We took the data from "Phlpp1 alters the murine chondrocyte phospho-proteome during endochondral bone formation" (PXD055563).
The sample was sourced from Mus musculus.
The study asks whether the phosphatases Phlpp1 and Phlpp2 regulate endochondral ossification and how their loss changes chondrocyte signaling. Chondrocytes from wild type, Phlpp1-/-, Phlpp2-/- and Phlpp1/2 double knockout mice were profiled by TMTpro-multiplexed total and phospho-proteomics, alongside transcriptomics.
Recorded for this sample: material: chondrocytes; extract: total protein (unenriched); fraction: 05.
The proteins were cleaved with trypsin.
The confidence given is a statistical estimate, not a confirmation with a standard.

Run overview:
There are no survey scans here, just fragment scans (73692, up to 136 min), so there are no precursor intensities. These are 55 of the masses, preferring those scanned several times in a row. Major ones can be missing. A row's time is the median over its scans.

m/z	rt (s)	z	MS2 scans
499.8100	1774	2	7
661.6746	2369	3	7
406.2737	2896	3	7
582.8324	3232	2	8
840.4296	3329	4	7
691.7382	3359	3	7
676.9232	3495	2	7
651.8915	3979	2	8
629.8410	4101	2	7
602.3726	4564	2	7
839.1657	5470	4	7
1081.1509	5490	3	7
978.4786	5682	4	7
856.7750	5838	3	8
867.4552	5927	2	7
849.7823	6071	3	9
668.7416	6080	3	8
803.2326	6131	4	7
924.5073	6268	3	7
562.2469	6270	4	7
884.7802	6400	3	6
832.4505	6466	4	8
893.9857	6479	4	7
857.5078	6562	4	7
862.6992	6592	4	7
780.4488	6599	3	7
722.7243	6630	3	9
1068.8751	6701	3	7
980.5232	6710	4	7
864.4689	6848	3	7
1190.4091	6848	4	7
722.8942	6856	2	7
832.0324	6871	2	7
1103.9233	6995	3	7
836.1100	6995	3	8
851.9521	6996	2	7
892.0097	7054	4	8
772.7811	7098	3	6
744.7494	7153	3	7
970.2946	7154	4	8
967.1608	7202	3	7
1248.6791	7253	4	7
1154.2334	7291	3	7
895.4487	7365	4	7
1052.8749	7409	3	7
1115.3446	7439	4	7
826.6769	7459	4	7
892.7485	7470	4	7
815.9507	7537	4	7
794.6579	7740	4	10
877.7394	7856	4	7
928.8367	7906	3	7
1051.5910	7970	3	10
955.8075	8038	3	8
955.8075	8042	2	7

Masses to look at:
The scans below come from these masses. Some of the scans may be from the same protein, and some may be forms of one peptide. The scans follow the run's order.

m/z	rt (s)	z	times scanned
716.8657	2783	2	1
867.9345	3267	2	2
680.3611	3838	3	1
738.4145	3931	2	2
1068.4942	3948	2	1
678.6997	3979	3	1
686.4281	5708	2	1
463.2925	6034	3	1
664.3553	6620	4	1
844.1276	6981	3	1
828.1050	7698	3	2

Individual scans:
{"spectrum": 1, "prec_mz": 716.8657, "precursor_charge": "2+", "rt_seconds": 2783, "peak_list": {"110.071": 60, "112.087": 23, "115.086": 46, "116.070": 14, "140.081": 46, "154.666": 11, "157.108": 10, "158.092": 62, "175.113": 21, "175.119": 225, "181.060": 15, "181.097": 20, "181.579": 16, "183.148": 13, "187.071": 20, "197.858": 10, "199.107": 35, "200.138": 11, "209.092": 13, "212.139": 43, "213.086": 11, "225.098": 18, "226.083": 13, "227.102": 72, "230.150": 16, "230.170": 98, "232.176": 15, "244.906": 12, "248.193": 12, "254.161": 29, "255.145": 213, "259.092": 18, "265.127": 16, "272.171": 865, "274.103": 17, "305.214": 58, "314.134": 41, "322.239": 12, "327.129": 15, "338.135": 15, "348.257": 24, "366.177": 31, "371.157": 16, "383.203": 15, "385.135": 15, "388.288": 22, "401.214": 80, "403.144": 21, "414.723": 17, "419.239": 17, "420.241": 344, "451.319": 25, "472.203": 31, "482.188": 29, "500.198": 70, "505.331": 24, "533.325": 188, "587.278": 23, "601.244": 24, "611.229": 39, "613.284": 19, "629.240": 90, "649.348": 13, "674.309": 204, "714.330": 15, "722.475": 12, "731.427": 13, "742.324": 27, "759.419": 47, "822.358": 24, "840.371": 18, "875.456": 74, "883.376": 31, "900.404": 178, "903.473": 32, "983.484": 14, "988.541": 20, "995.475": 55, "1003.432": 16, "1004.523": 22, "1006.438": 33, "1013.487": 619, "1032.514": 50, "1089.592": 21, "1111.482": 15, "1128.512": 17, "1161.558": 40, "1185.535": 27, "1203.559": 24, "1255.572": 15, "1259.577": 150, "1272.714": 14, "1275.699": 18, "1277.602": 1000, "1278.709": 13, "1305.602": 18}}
Assignment: (tmtpro)-DLPESGEEPR, near certain
Protein: Ran-binding protein 3 (Ranbp3, A0A3B2WCL5)
Labelled peaks:
m/z 112.087: imm(R-NH3)
m/z 157.108: y(1)-H2O
m/z 158.092: y(1)-NH3
m/z 175.119: y(1)
m/z 187.071: int. GE
m/z 199.107: int. PE-CO
m/z 209.092: int. PE-H2O
m/z 227.102: int. PE
m/z 254.161: y(2)-H2O
m/z 255.145: y(2)-NH3
m/z 259.092: int. EE
m/z 272.171: y(2)
m/z 274.103: int. ESG
m/z 305.214: whole tag
m/z 314.134: int. PES
m/z 371.157: int. PESG
m/z 383.203: y(3)-H2O
m/z 401.214: y(3)
m/z 403.144: int. ESGE
m/z 420.241: b(1)
m/z 500.198: int. PESGE
m/z 505.331: a(2)
m/z 533.325: b(2)
m/z 587.278: y(5)
m/z 629.240: int. PESGEE
m/z 674.309: y(6)
m/z 731.427: a(4)
m/z 759.419: b(4)
m/z 883.376: y(8)-NH3
m/z 900.404: y(8)
m/z 903.473: b(6)
m/z 995.475: y(9)-H2O
m/z 1004.523: a(7)
m/z 1013.487: y(9)
m/z 1032.514: b(7)
m/z 1161.558: b(8)

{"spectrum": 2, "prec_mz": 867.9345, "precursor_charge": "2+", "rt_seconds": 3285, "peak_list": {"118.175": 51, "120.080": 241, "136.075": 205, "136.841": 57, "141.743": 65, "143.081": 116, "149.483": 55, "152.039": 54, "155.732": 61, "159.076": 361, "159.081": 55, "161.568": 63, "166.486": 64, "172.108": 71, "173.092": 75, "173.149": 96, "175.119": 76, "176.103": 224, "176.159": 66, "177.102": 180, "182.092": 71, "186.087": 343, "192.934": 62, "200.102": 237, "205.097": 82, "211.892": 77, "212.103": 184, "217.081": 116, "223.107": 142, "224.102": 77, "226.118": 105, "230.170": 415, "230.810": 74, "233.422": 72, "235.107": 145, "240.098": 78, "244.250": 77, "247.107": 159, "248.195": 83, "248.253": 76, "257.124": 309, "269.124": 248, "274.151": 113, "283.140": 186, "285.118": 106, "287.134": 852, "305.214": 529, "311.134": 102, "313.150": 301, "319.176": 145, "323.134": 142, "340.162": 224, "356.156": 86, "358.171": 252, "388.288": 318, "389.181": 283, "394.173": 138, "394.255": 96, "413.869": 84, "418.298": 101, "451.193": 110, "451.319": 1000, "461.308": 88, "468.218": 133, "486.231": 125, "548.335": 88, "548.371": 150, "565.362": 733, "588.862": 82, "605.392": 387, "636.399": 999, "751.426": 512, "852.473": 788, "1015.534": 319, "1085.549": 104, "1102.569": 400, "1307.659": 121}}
Assignment: TGQAAGFSYTDANK(tmtpro), near certain
Protein: Cytochrome c, somatic (Cycs, P62897)
Labelled peaks:
m/z 120.080: imm(F)
m/z 136.075: imm(Y)
m/z 143.081: int. AA
m/z 159.076: b(2)
m/z 172.108: int. QA-CO
m/z 177.102: int. GF-CO
m/z 186.087: int. GQ
m/z 200.102: int. QA
m/z 205.097: int. GF
m/z 217.081: int. TD
m/z 235.107: int. FS
m/z 257.124: int. GQA
m/z 269.124: b(3)-H2O
m/z 287.134: b(3)
m/z 305.214: whole tag
m/z 340.162: b(4)-H2O
m/z 358.171: b(4)
m/z 451.319: y(1)
m/z 468.218: b(6)-H2O
m/z 486.231: b(6)
m/z 548.335: y(2)-NH3
m/z 565.362: y(2)
m/z 636.399: y(3)
m/z 751.426: y(4)
m/z 852.473: y(5)
m/z 1015.534: y(6)
m/z 1085.549: y(7)-NH3
m/z 1102.569: y(7)

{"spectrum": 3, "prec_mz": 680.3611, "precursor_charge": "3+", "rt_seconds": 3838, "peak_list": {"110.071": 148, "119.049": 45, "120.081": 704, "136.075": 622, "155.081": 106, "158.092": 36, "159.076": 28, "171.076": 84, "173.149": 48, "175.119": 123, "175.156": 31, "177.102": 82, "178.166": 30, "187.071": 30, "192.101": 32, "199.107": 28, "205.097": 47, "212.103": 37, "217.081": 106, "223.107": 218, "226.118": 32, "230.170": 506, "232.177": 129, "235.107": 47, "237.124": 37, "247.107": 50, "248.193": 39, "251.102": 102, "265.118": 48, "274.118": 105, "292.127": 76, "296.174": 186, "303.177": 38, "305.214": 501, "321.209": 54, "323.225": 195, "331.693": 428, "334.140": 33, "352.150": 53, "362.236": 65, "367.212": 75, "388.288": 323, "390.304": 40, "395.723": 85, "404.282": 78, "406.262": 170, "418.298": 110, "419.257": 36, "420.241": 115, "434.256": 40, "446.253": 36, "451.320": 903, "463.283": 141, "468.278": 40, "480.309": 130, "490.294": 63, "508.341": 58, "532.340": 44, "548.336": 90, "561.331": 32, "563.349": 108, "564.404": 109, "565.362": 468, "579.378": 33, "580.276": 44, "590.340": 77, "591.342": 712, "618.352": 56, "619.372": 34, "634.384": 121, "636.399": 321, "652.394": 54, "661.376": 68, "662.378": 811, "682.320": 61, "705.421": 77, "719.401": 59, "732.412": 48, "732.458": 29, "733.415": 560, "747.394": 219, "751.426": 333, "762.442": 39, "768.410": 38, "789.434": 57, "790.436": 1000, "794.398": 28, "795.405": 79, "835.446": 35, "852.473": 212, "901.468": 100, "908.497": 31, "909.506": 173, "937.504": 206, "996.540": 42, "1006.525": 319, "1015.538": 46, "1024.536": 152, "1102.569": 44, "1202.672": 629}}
Against scan 2, this peptide measures about 304.21 Da heavier. Recurring here: that scan's y(1), y(2), y(3), y(4), y(5), y(6) and y(7). Moved by the same mass: scan 2's b(2) to 463.283, b(3) to 591.342, b(4) to 662.378, b(6) to 790.436.
Assignment: (tmtpro)-TGQAAGFSYTDANK(tmtpro), near certain
Protein: Cytochrome c, somatic (Cycs, P62897)
Labelled peaks:
m/z 120.081: imm(F)
m/z 136.075: imm(Y)
m/z 159.076: int. DA-CO
m/z 177.102: int. GF-CO
m/z 187.071: int. DA
m/z 205.097: int. GF
m/z 217.081: int. TD
m/z 223.107: int. SY-CO
m/z 235.107: int. FS
m/z 237.124: int. YT-CO
m/z 247.107: int. YT-H2O
m/z 251.102: int. SY
m/z 265.118: int. YT
m/z 274.118: int. GFS-H2O
m/z 292.127: int. GFS
m/z 305.214: whole tag
m/z 334.140: int. SYT-H2O
m/z 352.150: int. SYT
m/z 367.212: y(4)-H2O(2+)
m/z 406.262: b(1)
m/z 451.320: y(1)
m/z 463.283: b(2)
m/z 548.336: y(2)-NH3
m/z 563.349: a(3)
m/z 565.362: y(2)
m/z 591.342: b(3)
m/z 619.372: y(3)-NH3
m/z 634.384: a(4)
m/z 636.399: y(3)
m/z 662.378: b(4)
m/z 705.421: a(5)
m/z 733.415: b(5)
m/z 751.426: y(4)
m/z 762.442: a(6)
m/z 790.436: b(6)
m/z 835.446: y(5)-NH3
m/z 852.473: y(5)
m/z 909.506: a(7)
m/z 937.504: b(7)
m/z 996.540: a(8)
m/z 1006.525: b(8)-H2O
m/z 1015.538: y(6)
m/z 1024.536: b(8)
m/z 1102.569: y(7)

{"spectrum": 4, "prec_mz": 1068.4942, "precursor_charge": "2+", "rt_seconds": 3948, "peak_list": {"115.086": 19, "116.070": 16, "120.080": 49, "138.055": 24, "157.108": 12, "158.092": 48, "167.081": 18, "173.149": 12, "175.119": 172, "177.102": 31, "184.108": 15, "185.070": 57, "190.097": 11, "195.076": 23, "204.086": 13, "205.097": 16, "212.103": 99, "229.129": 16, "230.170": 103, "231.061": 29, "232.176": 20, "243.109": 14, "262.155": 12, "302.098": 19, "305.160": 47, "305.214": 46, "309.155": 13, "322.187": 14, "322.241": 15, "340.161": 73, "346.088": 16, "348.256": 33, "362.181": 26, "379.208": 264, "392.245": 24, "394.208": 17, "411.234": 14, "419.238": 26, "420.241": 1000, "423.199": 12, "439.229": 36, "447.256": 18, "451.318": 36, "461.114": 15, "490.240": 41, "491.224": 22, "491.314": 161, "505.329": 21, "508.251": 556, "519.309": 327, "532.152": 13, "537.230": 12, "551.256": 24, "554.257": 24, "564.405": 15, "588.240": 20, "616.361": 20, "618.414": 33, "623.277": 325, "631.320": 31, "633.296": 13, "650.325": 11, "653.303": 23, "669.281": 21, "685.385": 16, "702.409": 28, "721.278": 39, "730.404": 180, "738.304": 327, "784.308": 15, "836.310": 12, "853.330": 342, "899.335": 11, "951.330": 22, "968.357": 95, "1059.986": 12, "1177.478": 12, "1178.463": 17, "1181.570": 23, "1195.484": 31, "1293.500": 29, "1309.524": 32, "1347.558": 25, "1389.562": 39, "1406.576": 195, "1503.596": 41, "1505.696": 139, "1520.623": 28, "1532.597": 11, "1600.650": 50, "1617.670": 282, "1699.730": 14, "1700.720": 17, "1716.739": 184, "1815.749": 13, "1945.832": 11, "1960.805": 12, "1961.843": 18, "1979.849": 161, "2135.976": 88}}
Assignment: (tmtpro)-DVPNPNQVDDDDEGFR, near certain
Protein: Nuclear cap-binding protein subunit 1 (Ncbp1, Q3UYV9)
Labelled peaks:
m/z 120.080: imm(F)
m/z 157.108: y(1)-H2O
m/z 158.092: y(1)-NH3
m/z 175.119: y(1)
m/z 177.102: int. GF-CO
m/z 184.108: int. PN-CO
m/z 205.097: int. GF
m/z 212.103: int. PN
m/z 231.061: int. DD
m/z 243.109: int. NQ
m/z 302.098: int. DEG
m/z 305.160: y(2)-NH3
m/z 305.214: whole tag
m/z 309.155: int. PNP
m/z 322.187: y(2)
m/z 340.161: int. PNQ
m/z 346.088: int. DDD
m/z 362.181: y(3)-NH3
m/z 379.208: y(3)
m/z 392.245: a(1)
m/z 420.241: b(1)
m/z 423.199: int. PNPN
m/z 439.229: int. PNQV
m/z 461.114: int. DDDD
m/z 490.240: y(4)-H2O
m/z 491.224: y(4)-NH3
m/z 491.314: a(2)
m/z 508.251: y(4)
m/z 519.309: b(2)
m/z 551.256: int. PNPNQ
m/z 554.257: int. PNQVD
m/z 616.361: b(3)
m/z 623.277: y(5)
m/z 650.325: int. PNPNQV
m/z 669.281: int. PNQVDD
m/z 702.409: a(4)
m/z 721.278: y(6)-NH3
m/z 730.404: b(4)
m/z 738.304: y(6)
m/z 836.310: y(7)-NH3
m/z 853.330: y(7)
m/z 951.330: y(8)-NH3
m/z 968.357: y(8)
m/z 1059.986: parent-NH3(2+)
m/z 1177.478: y(10)-H2O
m/z 1178.463: y(10)-NH3
m/z 1195.484: y(10)
m/z 1309.524: y(11)
m/z 1389.562: y(12)-NH3
m/z 1406.576: y(12)
m/z 1503.596: y(13)-NH3
m/z 1520.623: y(13)
m/z 1600.650: y(14)-NH3
m/z 1617.670: y(14)
m/z 1699.730: y(15)-NH3
m/z 1700.720: y(15)-NH3 13C
m/z 1716.739: y(15)
m/z 2135.976: parent

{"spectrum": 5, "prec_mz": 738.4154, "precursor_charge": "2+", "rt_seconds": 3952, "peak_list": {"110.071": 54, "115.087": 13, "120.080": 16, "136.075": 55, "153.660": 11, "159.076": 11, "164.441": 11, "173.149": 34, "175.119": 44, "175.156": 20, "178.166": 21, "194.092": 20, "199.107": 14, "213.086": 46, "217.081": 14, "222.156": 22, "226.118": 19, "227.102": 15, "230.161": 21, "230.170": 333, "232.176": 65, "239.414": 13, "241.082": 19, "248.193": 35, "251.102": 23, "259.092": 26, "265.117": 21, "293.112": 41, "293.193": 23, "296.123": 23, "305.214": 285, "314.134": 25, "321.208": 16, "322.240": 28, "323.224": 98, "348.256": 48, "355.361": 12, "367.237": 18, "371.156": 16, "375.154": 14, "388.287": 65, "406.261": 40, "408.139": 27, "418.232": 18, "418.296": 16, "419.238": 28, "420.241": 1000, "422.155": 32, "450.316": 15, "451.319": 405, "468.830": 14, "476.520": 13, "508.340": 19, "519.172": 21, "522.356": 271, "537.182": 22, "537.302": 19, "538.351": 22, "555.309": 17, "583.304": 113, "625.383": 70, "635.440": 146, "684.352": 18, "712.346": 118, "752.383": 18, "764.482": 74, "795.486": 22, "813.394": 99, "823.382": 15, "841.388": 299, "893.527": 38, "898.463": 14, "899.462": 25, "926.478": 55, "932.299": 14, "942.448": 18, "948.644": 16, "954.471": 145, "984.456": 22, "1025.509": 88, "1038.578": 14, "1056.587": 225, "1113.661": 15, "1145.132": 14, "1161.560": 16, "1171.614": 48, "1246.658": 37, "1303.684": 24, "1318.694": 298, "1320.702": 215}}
Assignment: (tmtpro)-N(deam)YEEIAK(tmtpro), near certain
Protein: Transmembrane emp24 domain-containing protein 10 (Tmed10, Q9D1D4)
Labelled peaks:
m/z 136.075: imm(Y)
m/z 241.082: int. EE-H2O
m/z 259.092: int. EE
m/z 265.117: int. YE-CO
m/z 293.112: int. YE
m/z 305.214: whole tag
m/z 420.241: b(1)
m/z 422.155: int. YEE
m/z 451.319: y(1)
m/z 522.356: y(2)
m/z 555.309: a(2)
m/z 583.304: b(2)
m/z 635.440: y(3)
m/z 684.352: a(3)
m/z 712.346: b(3)
m/z 764.482: y(4)
m/z 813.394: a(4)
m/z 823.382: b(4)-H2O
m/z 841.388: b(4)
m/z 893.527: y(5)
m/z 926.478: a(5)
m/z 954.471: b(5)
m/z 1025.509: b(6)
m/z 1038.578: y(6)-H2O
m/z 1056.587: y(6)

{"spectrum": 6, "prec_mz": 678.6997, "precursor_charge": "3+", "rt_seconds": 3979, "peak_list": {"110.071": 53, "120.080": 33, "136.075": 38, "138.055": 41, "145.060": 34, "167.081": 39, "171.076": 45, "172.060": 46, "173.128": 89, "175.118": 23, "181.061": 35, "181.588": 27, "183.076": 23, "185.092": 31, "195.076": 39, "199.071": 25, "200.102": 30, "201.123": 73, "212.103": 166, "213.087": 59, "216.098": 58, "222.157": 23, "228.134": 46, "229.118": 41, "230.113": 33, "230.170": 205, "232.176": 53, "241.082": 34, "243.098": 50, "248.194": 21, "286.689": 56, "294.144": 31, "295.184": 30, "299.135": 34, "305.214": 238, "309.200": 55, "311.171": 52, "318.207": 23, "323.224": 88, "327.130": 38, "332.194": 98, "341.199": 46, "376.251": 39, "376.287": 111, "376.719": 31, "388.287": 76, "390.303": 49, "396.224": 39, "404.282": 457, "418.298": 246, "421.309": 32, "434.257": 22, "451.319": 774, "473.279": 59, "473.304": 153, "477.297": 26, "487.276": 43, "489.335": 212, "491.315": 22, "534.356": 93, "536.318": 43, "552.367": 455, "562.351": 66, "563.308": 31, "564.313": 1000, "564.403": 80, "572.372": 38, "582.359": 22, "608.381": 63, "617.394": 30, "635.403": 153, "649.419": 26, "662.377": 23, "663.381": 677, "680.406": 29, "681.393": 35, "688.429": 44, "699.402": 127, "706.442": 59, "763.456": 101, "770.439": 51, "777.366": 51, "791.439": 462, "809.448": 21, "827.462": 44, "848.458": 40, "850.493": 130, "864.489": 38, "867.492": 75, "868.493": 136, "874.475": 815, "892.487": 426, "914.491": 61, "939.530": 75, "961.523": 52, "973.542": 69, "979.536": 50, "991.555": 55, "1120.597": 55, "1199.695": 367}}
Assignment: (tmtpro)-VC(cam)VQTVESGAM(ox)TK(tmtpro), near certain
Protein: Isocitrate dehydrogenase [NADP], mitochondrial (Idh2, P54071)
Labelled peaks:
m/z 145.060: int. SG
m/z 173.128: int. TV-CO
m/z 201.123: int. TV
m/z 212.103: int. QT-H2O
m/z 216.098: int. SGA
m/z 228.134: int. VQ
m/z 229.118: int. VE
m/z 230.113: int. QT
m/z 305.214: whole tag
m/z 341.199: y(3)-H2O(2+)
m/z 376.287: a(1)
m/z 376.719: y(4)-H2O(2+)
m/z 404.282: b(1)
m/z 451.319: y(1)
m/z 534.356: y(2)-H2O
m/z 536.318: a(2)
m/z 552.367: y(2)
m/z 564.313: b(2)
m/z 635.403: y(3)-CH4SO
m/z 663.381: b(3)
m/z 681.393: y(3)-H2O
m/z 699.402: y(3)
m/z 706.442: y(4)-CH4SO
m/z 770.439: y(4)
m/z 791.439: b(4)
m/z 809.448: y(5)-H2O
m/z 827.462: y(5)
m/z 850.493: y(6)-CH4SO
m/z 864.489: a(5)
m/z 874.475: b(5)-H2O
m/z 892.487: b(5)
m/z 914.491: y(6)
m/z 973.542: b(6)-H2O
m/z 979.536: y(7)-CH4SO
m/z 991.555: b(6)
m/z 1120.597: b(7)

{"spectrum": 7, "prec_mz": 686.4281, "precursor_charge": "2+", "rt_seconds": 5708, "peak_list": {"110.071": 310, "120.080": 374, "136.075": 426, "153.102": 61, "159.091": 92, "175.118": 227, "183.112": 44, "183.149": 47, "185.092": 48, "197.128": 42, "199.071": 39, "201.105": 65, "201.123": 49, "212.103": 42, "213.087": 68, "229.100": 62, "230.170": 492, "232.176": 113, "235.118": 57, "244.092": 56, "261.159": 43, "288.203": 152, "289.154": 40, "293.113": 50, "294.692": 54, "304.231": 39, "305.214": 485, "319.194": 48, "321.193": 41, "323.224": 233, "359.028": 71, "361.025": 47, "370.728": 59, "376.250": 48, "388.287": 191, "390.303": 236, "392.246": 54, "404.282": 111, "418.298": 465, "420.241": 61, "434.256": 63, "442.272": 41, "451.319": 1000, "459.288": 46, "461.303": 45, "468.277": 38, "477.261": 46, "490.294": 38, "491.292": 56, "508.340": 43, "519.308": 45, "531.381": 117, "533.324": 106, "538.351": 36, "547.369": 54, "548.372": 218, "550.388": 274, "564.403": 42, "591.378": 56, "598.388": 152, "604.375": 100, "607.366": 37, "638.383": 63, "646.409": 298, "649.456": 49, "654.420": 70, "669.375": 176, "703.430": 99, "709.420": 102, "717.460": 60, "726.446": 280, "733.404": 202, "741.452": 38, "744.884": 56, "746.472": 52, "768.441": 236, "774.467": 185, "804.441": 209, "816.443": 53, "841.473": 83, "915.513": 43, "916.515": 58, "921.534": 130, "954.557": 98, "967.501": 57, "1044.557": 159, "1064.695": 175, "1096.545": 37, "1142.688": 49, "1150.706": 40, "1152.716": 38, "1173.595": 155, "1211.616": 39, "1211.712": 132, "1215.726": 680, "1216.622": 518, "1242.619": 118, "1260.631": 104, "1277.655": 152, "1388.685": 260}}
Assignment: (tmtpro)-LLDGAFK(tmtpro), near certain
Protein: CLIP-associating protein 1 (Clasp1, Q80TV8)
Labelled peaks:
m/z 120.080: imm(F)
m/z 244.092: int. DGA
m/z 305.214: whole tag
m/z 390.303: a(1)
m/z 418.298: b(1)
m/z 451.319: y(1)
m/z 531.381: b(2)
m/z 598.388: y(2)
m/z 646.409: b(3)
m/z 703.430: b(4)
m/z 709.420: y(4)-NH3
m/z 726.446: y(4)
m/z 746.472: a(5)
m/z 774.467: b(5)
m/z 841.473: y(5)
m/z 921.534: b(6)
m/z 954.557: y(6)
Another precursor seems to contribute: (tmtpro)-EVAEAYEVLSDPK(tmtpro), charge 3, m/z 686.71; its peaks: b(2) 533.324, y(2) 548.372, b(4) 733.404, b(5) 804.441, b(6) 967.501, b(7) 1096.545

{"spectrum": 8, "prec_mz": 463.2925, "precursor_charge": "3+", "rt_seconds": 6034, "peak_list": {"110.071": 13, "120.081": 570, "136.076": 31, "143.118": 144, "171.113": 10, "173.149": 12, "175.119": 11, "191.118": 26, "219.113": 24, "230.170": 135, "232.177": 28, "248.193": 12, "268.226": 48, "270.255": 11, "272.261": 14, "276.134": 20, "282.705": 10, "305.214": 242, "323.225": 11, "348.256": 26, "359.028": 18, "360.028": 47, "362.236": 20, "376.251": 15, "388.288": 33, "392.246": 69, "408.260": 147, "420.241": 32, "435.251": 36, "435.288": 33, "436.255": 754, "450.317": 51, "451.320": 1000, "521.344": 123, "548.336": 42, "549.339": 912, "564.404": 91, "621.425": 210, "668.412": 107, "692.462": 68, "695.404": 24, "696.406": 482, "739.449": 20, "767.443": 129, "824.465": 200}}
Assignment: (tmtpro)-MIFAGIK(tmtpro), near certain
Protein: Cytochrome c, somatic (Cycs, P62897) (or a close relative)
Labelled peaks:
m/z 120.081: imm(F)
m/z 143.118: int. GI-CO
m/z 171.113: int. GI
m/z 191.118: int. FA-CO
m/z 219.113: int. FA
m/z 276.134: int. FAG
m/z 282.705: y(2)(2+)
m/z 305.214: whole tag
m/z 408.260: a(1)
m/z 436.255: b(1)
m/z 451.320: y(1)
m/z 521.344: a(2)
m/z 549.339: b(2)
m/z 564.404: y(2)
m/z 621.425: y(3)
m/z 668.412: a(3)
m/z 692.462: y(4)
m/z 696.406: b(3)
m/z 739.449: a(4)
m/z 767.443: b(4)
m/z 824.465: b(5)

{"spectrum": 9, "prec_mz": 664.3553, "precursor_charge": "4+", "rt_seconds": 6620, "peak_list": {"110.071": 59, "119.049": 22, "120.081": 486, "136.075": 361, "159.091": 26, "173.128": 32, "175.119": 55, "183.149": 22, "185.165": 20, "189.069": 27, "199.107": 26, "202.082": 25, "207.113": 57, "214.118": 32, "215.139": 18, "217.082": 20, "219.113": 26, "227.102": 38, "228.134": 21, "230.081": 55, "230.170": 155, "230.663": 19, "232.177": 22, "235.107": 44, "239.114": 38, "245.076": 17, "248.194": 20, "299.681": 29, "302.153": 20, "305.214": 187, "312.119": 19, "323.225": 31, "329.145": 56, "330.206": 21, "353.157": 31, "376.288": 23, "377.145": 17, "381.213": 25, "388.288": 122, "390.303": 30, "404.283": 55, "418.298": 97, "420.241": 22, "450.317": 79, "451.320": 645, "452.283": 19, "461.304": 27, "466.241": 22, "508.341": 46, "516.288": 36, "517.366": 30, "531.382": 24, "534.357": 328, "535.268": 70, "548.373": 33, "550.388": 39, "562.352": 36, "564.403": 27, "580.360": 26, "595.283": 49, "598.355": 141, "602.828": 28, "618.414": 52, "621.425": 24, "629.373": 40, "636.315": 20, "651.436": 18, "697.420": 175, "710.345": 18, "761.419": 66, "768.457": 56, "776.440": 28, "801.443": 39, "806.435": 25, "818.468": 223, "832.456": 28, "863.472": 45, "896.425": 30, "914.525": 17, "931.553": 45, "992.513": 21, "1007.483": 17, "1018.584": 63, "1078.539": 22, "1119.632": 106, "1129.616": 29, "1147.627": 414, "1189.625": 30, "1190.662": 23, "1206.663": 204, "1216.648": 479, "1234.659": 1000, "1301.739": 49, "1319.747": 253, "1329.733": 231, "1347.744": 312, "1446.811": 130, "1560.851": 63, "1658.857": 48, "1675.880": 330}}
Assignment: (tmtpro)-RLEDLSESIVNDFAYM(ox)K(tmtpro), near certain
Protein: Transmembrane emp24 domain-containing protein 10 (Tmed10, Q9D1D4)
Labelled peaks:
m/z 120.081: imm(F)
m/z 136.075: imm(Y)
m/z 207.113: int. AY-CO
m/z 214.118: int. VN
m/z 217.082: int. SE
m/z 219.113: int. FA
m/z 235.107: int. AY
m/z 245.076: int. ED
m/z 299.681: y(2)(2+)
m/z 305.214: whole tag
m/z 329.145: int. VND
m/z 377.145: int. NDF
m/z 381.213: y(3)(2+)
m/z 451.320: y(1)
m/z 534.357: y(2)-CH4SO
m/z 598.355: y(2)
m/z 697.420: y(3)-CH4SO
m/z 761.419: y(3)
m/z 768.457: y(4)-CH4SO
m/z 801.443: b(4)-NH3
m/z 818.468: b(4)
m/z 832.456: y(4)
m/z 914.525: b(5)-NH3
m/z 931.553: b(5)
m/z 1018.584: b(6)
m/z 1119.632: a(7)
m/z 1129.616: b(7)-H2O
m/z 1147.627: b(7)
m/z 1206.663: a(8)
m/z 1216.648: b(8)-H2O
m/z 1234.659: b(8)
m/z 1319.747: a(9)
m/z 1329.733: b(9)-H2O
m/z 1347.744: b(9)
m/z 1446.811: b(10)
m/z 1560.851: b(11)
m/z 1658.857: b(12)-NH3
m/z 1675.880: b(12)

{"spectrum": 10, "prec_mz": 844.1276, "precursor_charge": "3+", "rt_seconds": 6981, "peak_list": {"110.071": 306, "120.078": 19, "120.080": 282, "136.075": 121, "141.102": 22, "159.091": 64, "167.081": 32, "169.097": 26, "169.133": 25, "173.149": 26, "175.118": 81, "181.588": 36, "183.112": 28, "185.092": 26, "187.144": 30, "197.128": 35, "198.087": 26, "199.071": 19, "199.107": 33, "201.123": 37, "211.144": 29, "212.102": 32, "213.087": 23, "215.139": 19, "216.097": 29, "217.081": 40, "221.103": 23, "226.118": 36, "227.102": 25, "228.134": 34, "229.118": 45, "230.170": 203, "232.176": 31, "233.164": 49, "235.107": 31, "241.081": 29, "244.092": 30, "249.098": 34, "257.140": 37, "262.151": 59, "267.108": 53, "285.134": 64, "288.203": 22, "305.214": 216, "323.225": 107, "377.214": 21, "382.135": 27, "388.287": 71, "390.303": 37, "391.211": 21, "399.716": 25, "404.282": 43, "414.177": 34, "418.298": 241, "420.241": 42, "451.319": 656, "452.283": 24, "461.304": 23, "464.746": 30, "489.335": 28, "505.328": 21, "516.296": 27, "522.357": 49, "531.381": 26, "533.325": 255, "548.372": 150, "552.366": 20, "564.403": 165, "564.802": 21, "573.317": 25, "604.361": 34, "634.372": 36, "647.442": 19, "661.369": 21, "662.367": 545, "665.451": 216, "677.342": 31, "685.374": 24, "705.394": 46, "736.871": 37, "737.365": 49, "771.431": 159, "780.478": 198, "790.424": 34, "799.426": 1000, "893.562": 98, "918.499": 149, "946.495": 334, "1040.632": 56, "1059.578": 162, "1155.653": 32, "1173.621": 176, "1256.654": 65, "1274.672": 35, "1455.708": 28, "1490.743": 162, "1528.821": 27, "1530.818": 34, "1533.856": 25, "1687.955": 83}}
Assignment: (tmtpro)-LN(deam)EHFLNTTDFLDTIK(tmtpro), near certain
Protein: Isocitrate dehydrogenase [NADP], mitochondrial (Idh2, P54071)
Labelled peaks:
m/z 110.071: imm(H)
m/z 120.080: imm(F)
m/z 187.144: int. TI-CO
m/z 197.128: int. TI-H2O
m/z 198.087: int. NT-H2O
m/z 199.071: int. TD-H2O
m/z 201.123: int. LD-CO
m/z 215.139: int. TI
m/z 216.097: int. NT
m/z 217.081: int. TD
m/z 228.134: int. LN
m/z 229.118: int. LD
m/z 249.098: int. EH-H2O
m/z 257.140: int. HF-CO
m/z 267.108: int. EH
m/z 285.134: int. HF
m/z 305.214: whole tag
m/z 382.135: int. N(deam)EH
m/z 390.303: a(1)
m/z 391.211: b(4)-H2O(2+)
m/z 414.177: int. EHF
m/z 418.298: b(1)
m/z 451.319: y(1)
m/z 464.746: b(5)-H2O(2+)
m/z 505.328: a(2)
m/z 516.296: b(2)-NH3
m/z 533.325: b(2)
m/z 564.403: y(2)
m/z 634.372: a(3)
m/z 647.442: y(3)-H2O
m/z 662.367: b(3)
m/z 665.451: y(3)
m/z 736.871: b(10)-H2O(2+)
m/z 737.365: b(10)-NH3(2+)
m/z 771.431: a(4)
m/z 780.478: y(4)
m/z 799.426: b(4)
m/z 893.562: y(5)
m/z 918.499: a(5)
m/z 946.495: b(5)
m/z 1040.632: y(6)
m/z 1059.578: b(6)
m/z 1155.653: y(7)
m/z 1173.621: b(7)
m/z 1256.654: b(8)-H2O
m/z 1274.672: b(8)
m/z 1490.743: b(10)

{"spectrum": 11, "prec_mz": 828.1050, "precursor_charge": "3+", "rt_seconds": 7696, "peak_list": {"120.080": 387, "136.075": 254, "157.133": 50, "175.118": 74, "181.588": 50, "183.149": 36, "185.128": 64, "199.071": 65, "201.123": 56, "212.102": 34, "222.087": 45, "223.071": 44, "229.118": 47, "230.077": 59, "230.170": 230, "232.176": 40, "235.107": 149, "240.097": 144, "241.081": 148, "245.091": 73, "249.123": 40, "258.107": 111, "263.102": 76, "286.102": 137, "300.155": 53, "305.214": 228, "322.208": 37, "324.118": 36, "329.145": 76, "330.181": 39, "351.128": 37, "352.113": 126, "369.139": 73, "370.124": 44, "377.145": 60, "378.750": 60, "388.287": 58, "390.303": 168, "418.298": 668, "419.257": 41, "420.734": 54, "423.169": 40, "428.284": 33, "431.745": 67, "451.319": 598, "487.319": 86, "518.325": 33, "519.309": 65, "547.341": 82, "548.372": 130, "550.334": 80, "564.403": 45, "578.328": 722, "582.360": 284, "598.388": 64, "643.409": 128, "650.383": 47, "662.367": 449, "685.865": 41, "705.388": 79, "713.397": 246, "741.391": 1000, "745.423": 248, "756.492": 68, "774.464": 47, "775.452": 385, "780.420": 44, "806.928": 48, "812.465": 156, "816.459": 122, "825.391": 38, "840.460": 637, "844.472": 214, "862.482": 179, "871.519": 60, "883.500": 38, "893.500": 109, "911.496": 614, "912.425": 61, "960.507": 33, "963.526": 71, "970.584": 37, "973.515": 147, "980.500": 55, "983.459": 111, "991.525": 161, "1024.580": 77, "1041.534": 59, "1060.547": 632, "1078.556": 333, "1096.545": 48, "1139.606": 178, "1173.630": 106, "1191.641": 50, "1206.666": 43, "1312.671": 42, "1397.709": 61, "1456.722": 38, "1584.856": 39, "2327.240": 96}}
Assignment: (tmtpro)-LEDLSESIVNDFAYMK(tmtpro), near certain
Protein: Transmembrane emp24 domain-containing protein 10 (Tmed10, Q9D1D4)
Labelled peaks:
m/z 120.080: imm(F)
m/z 136.075: imm(Y)
m/z 305.214: whole tag
m/z 329.145: int. VND
m/z 377.145: int. NDF
m/z 390.303: a(1)
m/z 418.298: b(1)
m/z 451.319: y(1)
m/z 547.341: b(2)
m/z 582.360: y(2)
m/z 662.367: b(3)
m/z 745.423: y(3)
m/z 775.452: b(4)
m/z 816.459: y(4)
m/z 844.472: b(5)-H2O
m/z 862.482: b(5)
m/z 963.526: y(5)
m/z 973.515: b(6)-H2O
m/z 991.525: b(6)
m/z 1060.547: b(7)-H2O
m/z 1078.556: b(7)
m/z 1173.630: b(8)-H2O
m/z 1191.641: b(8)

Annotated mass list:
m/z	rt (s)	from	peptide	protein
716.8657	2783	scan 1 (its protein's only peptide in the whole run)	(tmtpro)-DLPESGEEPR	Ranbp3 (rests on one peptide)
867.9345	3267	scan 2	TGQAAGFSYTDANK(tmtpro)	Cycs
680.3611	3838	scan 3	(tmtpro)-TGQAAGFSYTDANK(tmtpro)	Cycs
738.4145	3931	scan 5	(tmtpro)-N(deam)YEEIAK(tmtpro)	Tmed10
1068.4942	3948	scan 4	(tmtpro)-DVPNPNQVDDDDEGFR	Ncbp1
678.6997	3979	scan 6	(tmtpro)-VC(cam)VQTVESGAM(ox)TK(tmtpro)	Idh2
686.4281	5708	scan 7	(tmtpro)-LLDGAFK(tmtpro)	Clasp1
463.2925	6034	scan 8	(tmtpro)-MIFAGIK(tmtpro)	Cycs (or a close relative)
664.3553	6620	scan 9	(tmtpro)-RLEDLSESIVNDFAYM(ox)K(tmtpro)	Tmed10
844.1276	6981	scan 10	(tmtpro)-LN(deam)EHFLNTTDFLDTIK(tmtpro)	Idh2
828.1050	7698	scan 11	(tmtpro)-LEDLSESIVNDFAYMK(tmtpro)	Tmed10

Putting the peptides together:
- Scans 2, 3 and 8: 2 peptides of Cytochrome c, somatic (Cycs, P62897). These scans cover residues 41-54 and 81-87 of its 105 residues. 1 of the peptides could also come from a close relative.
- Scans 5, 9 and 11: 3 peptides of Transmembrane emp24 domain-containing protein 10 (Tmed10, Q9D1D4). These scans cover residues 134-140 and 153-169 of its 219 residues.
- Scans 6 and 10: 2 peptides of Isocitrate dehydrogenase [NADP], mitochondrial (Idh2, P54071). These scans cover residues 401-413 and 427-442 of its 452 residues.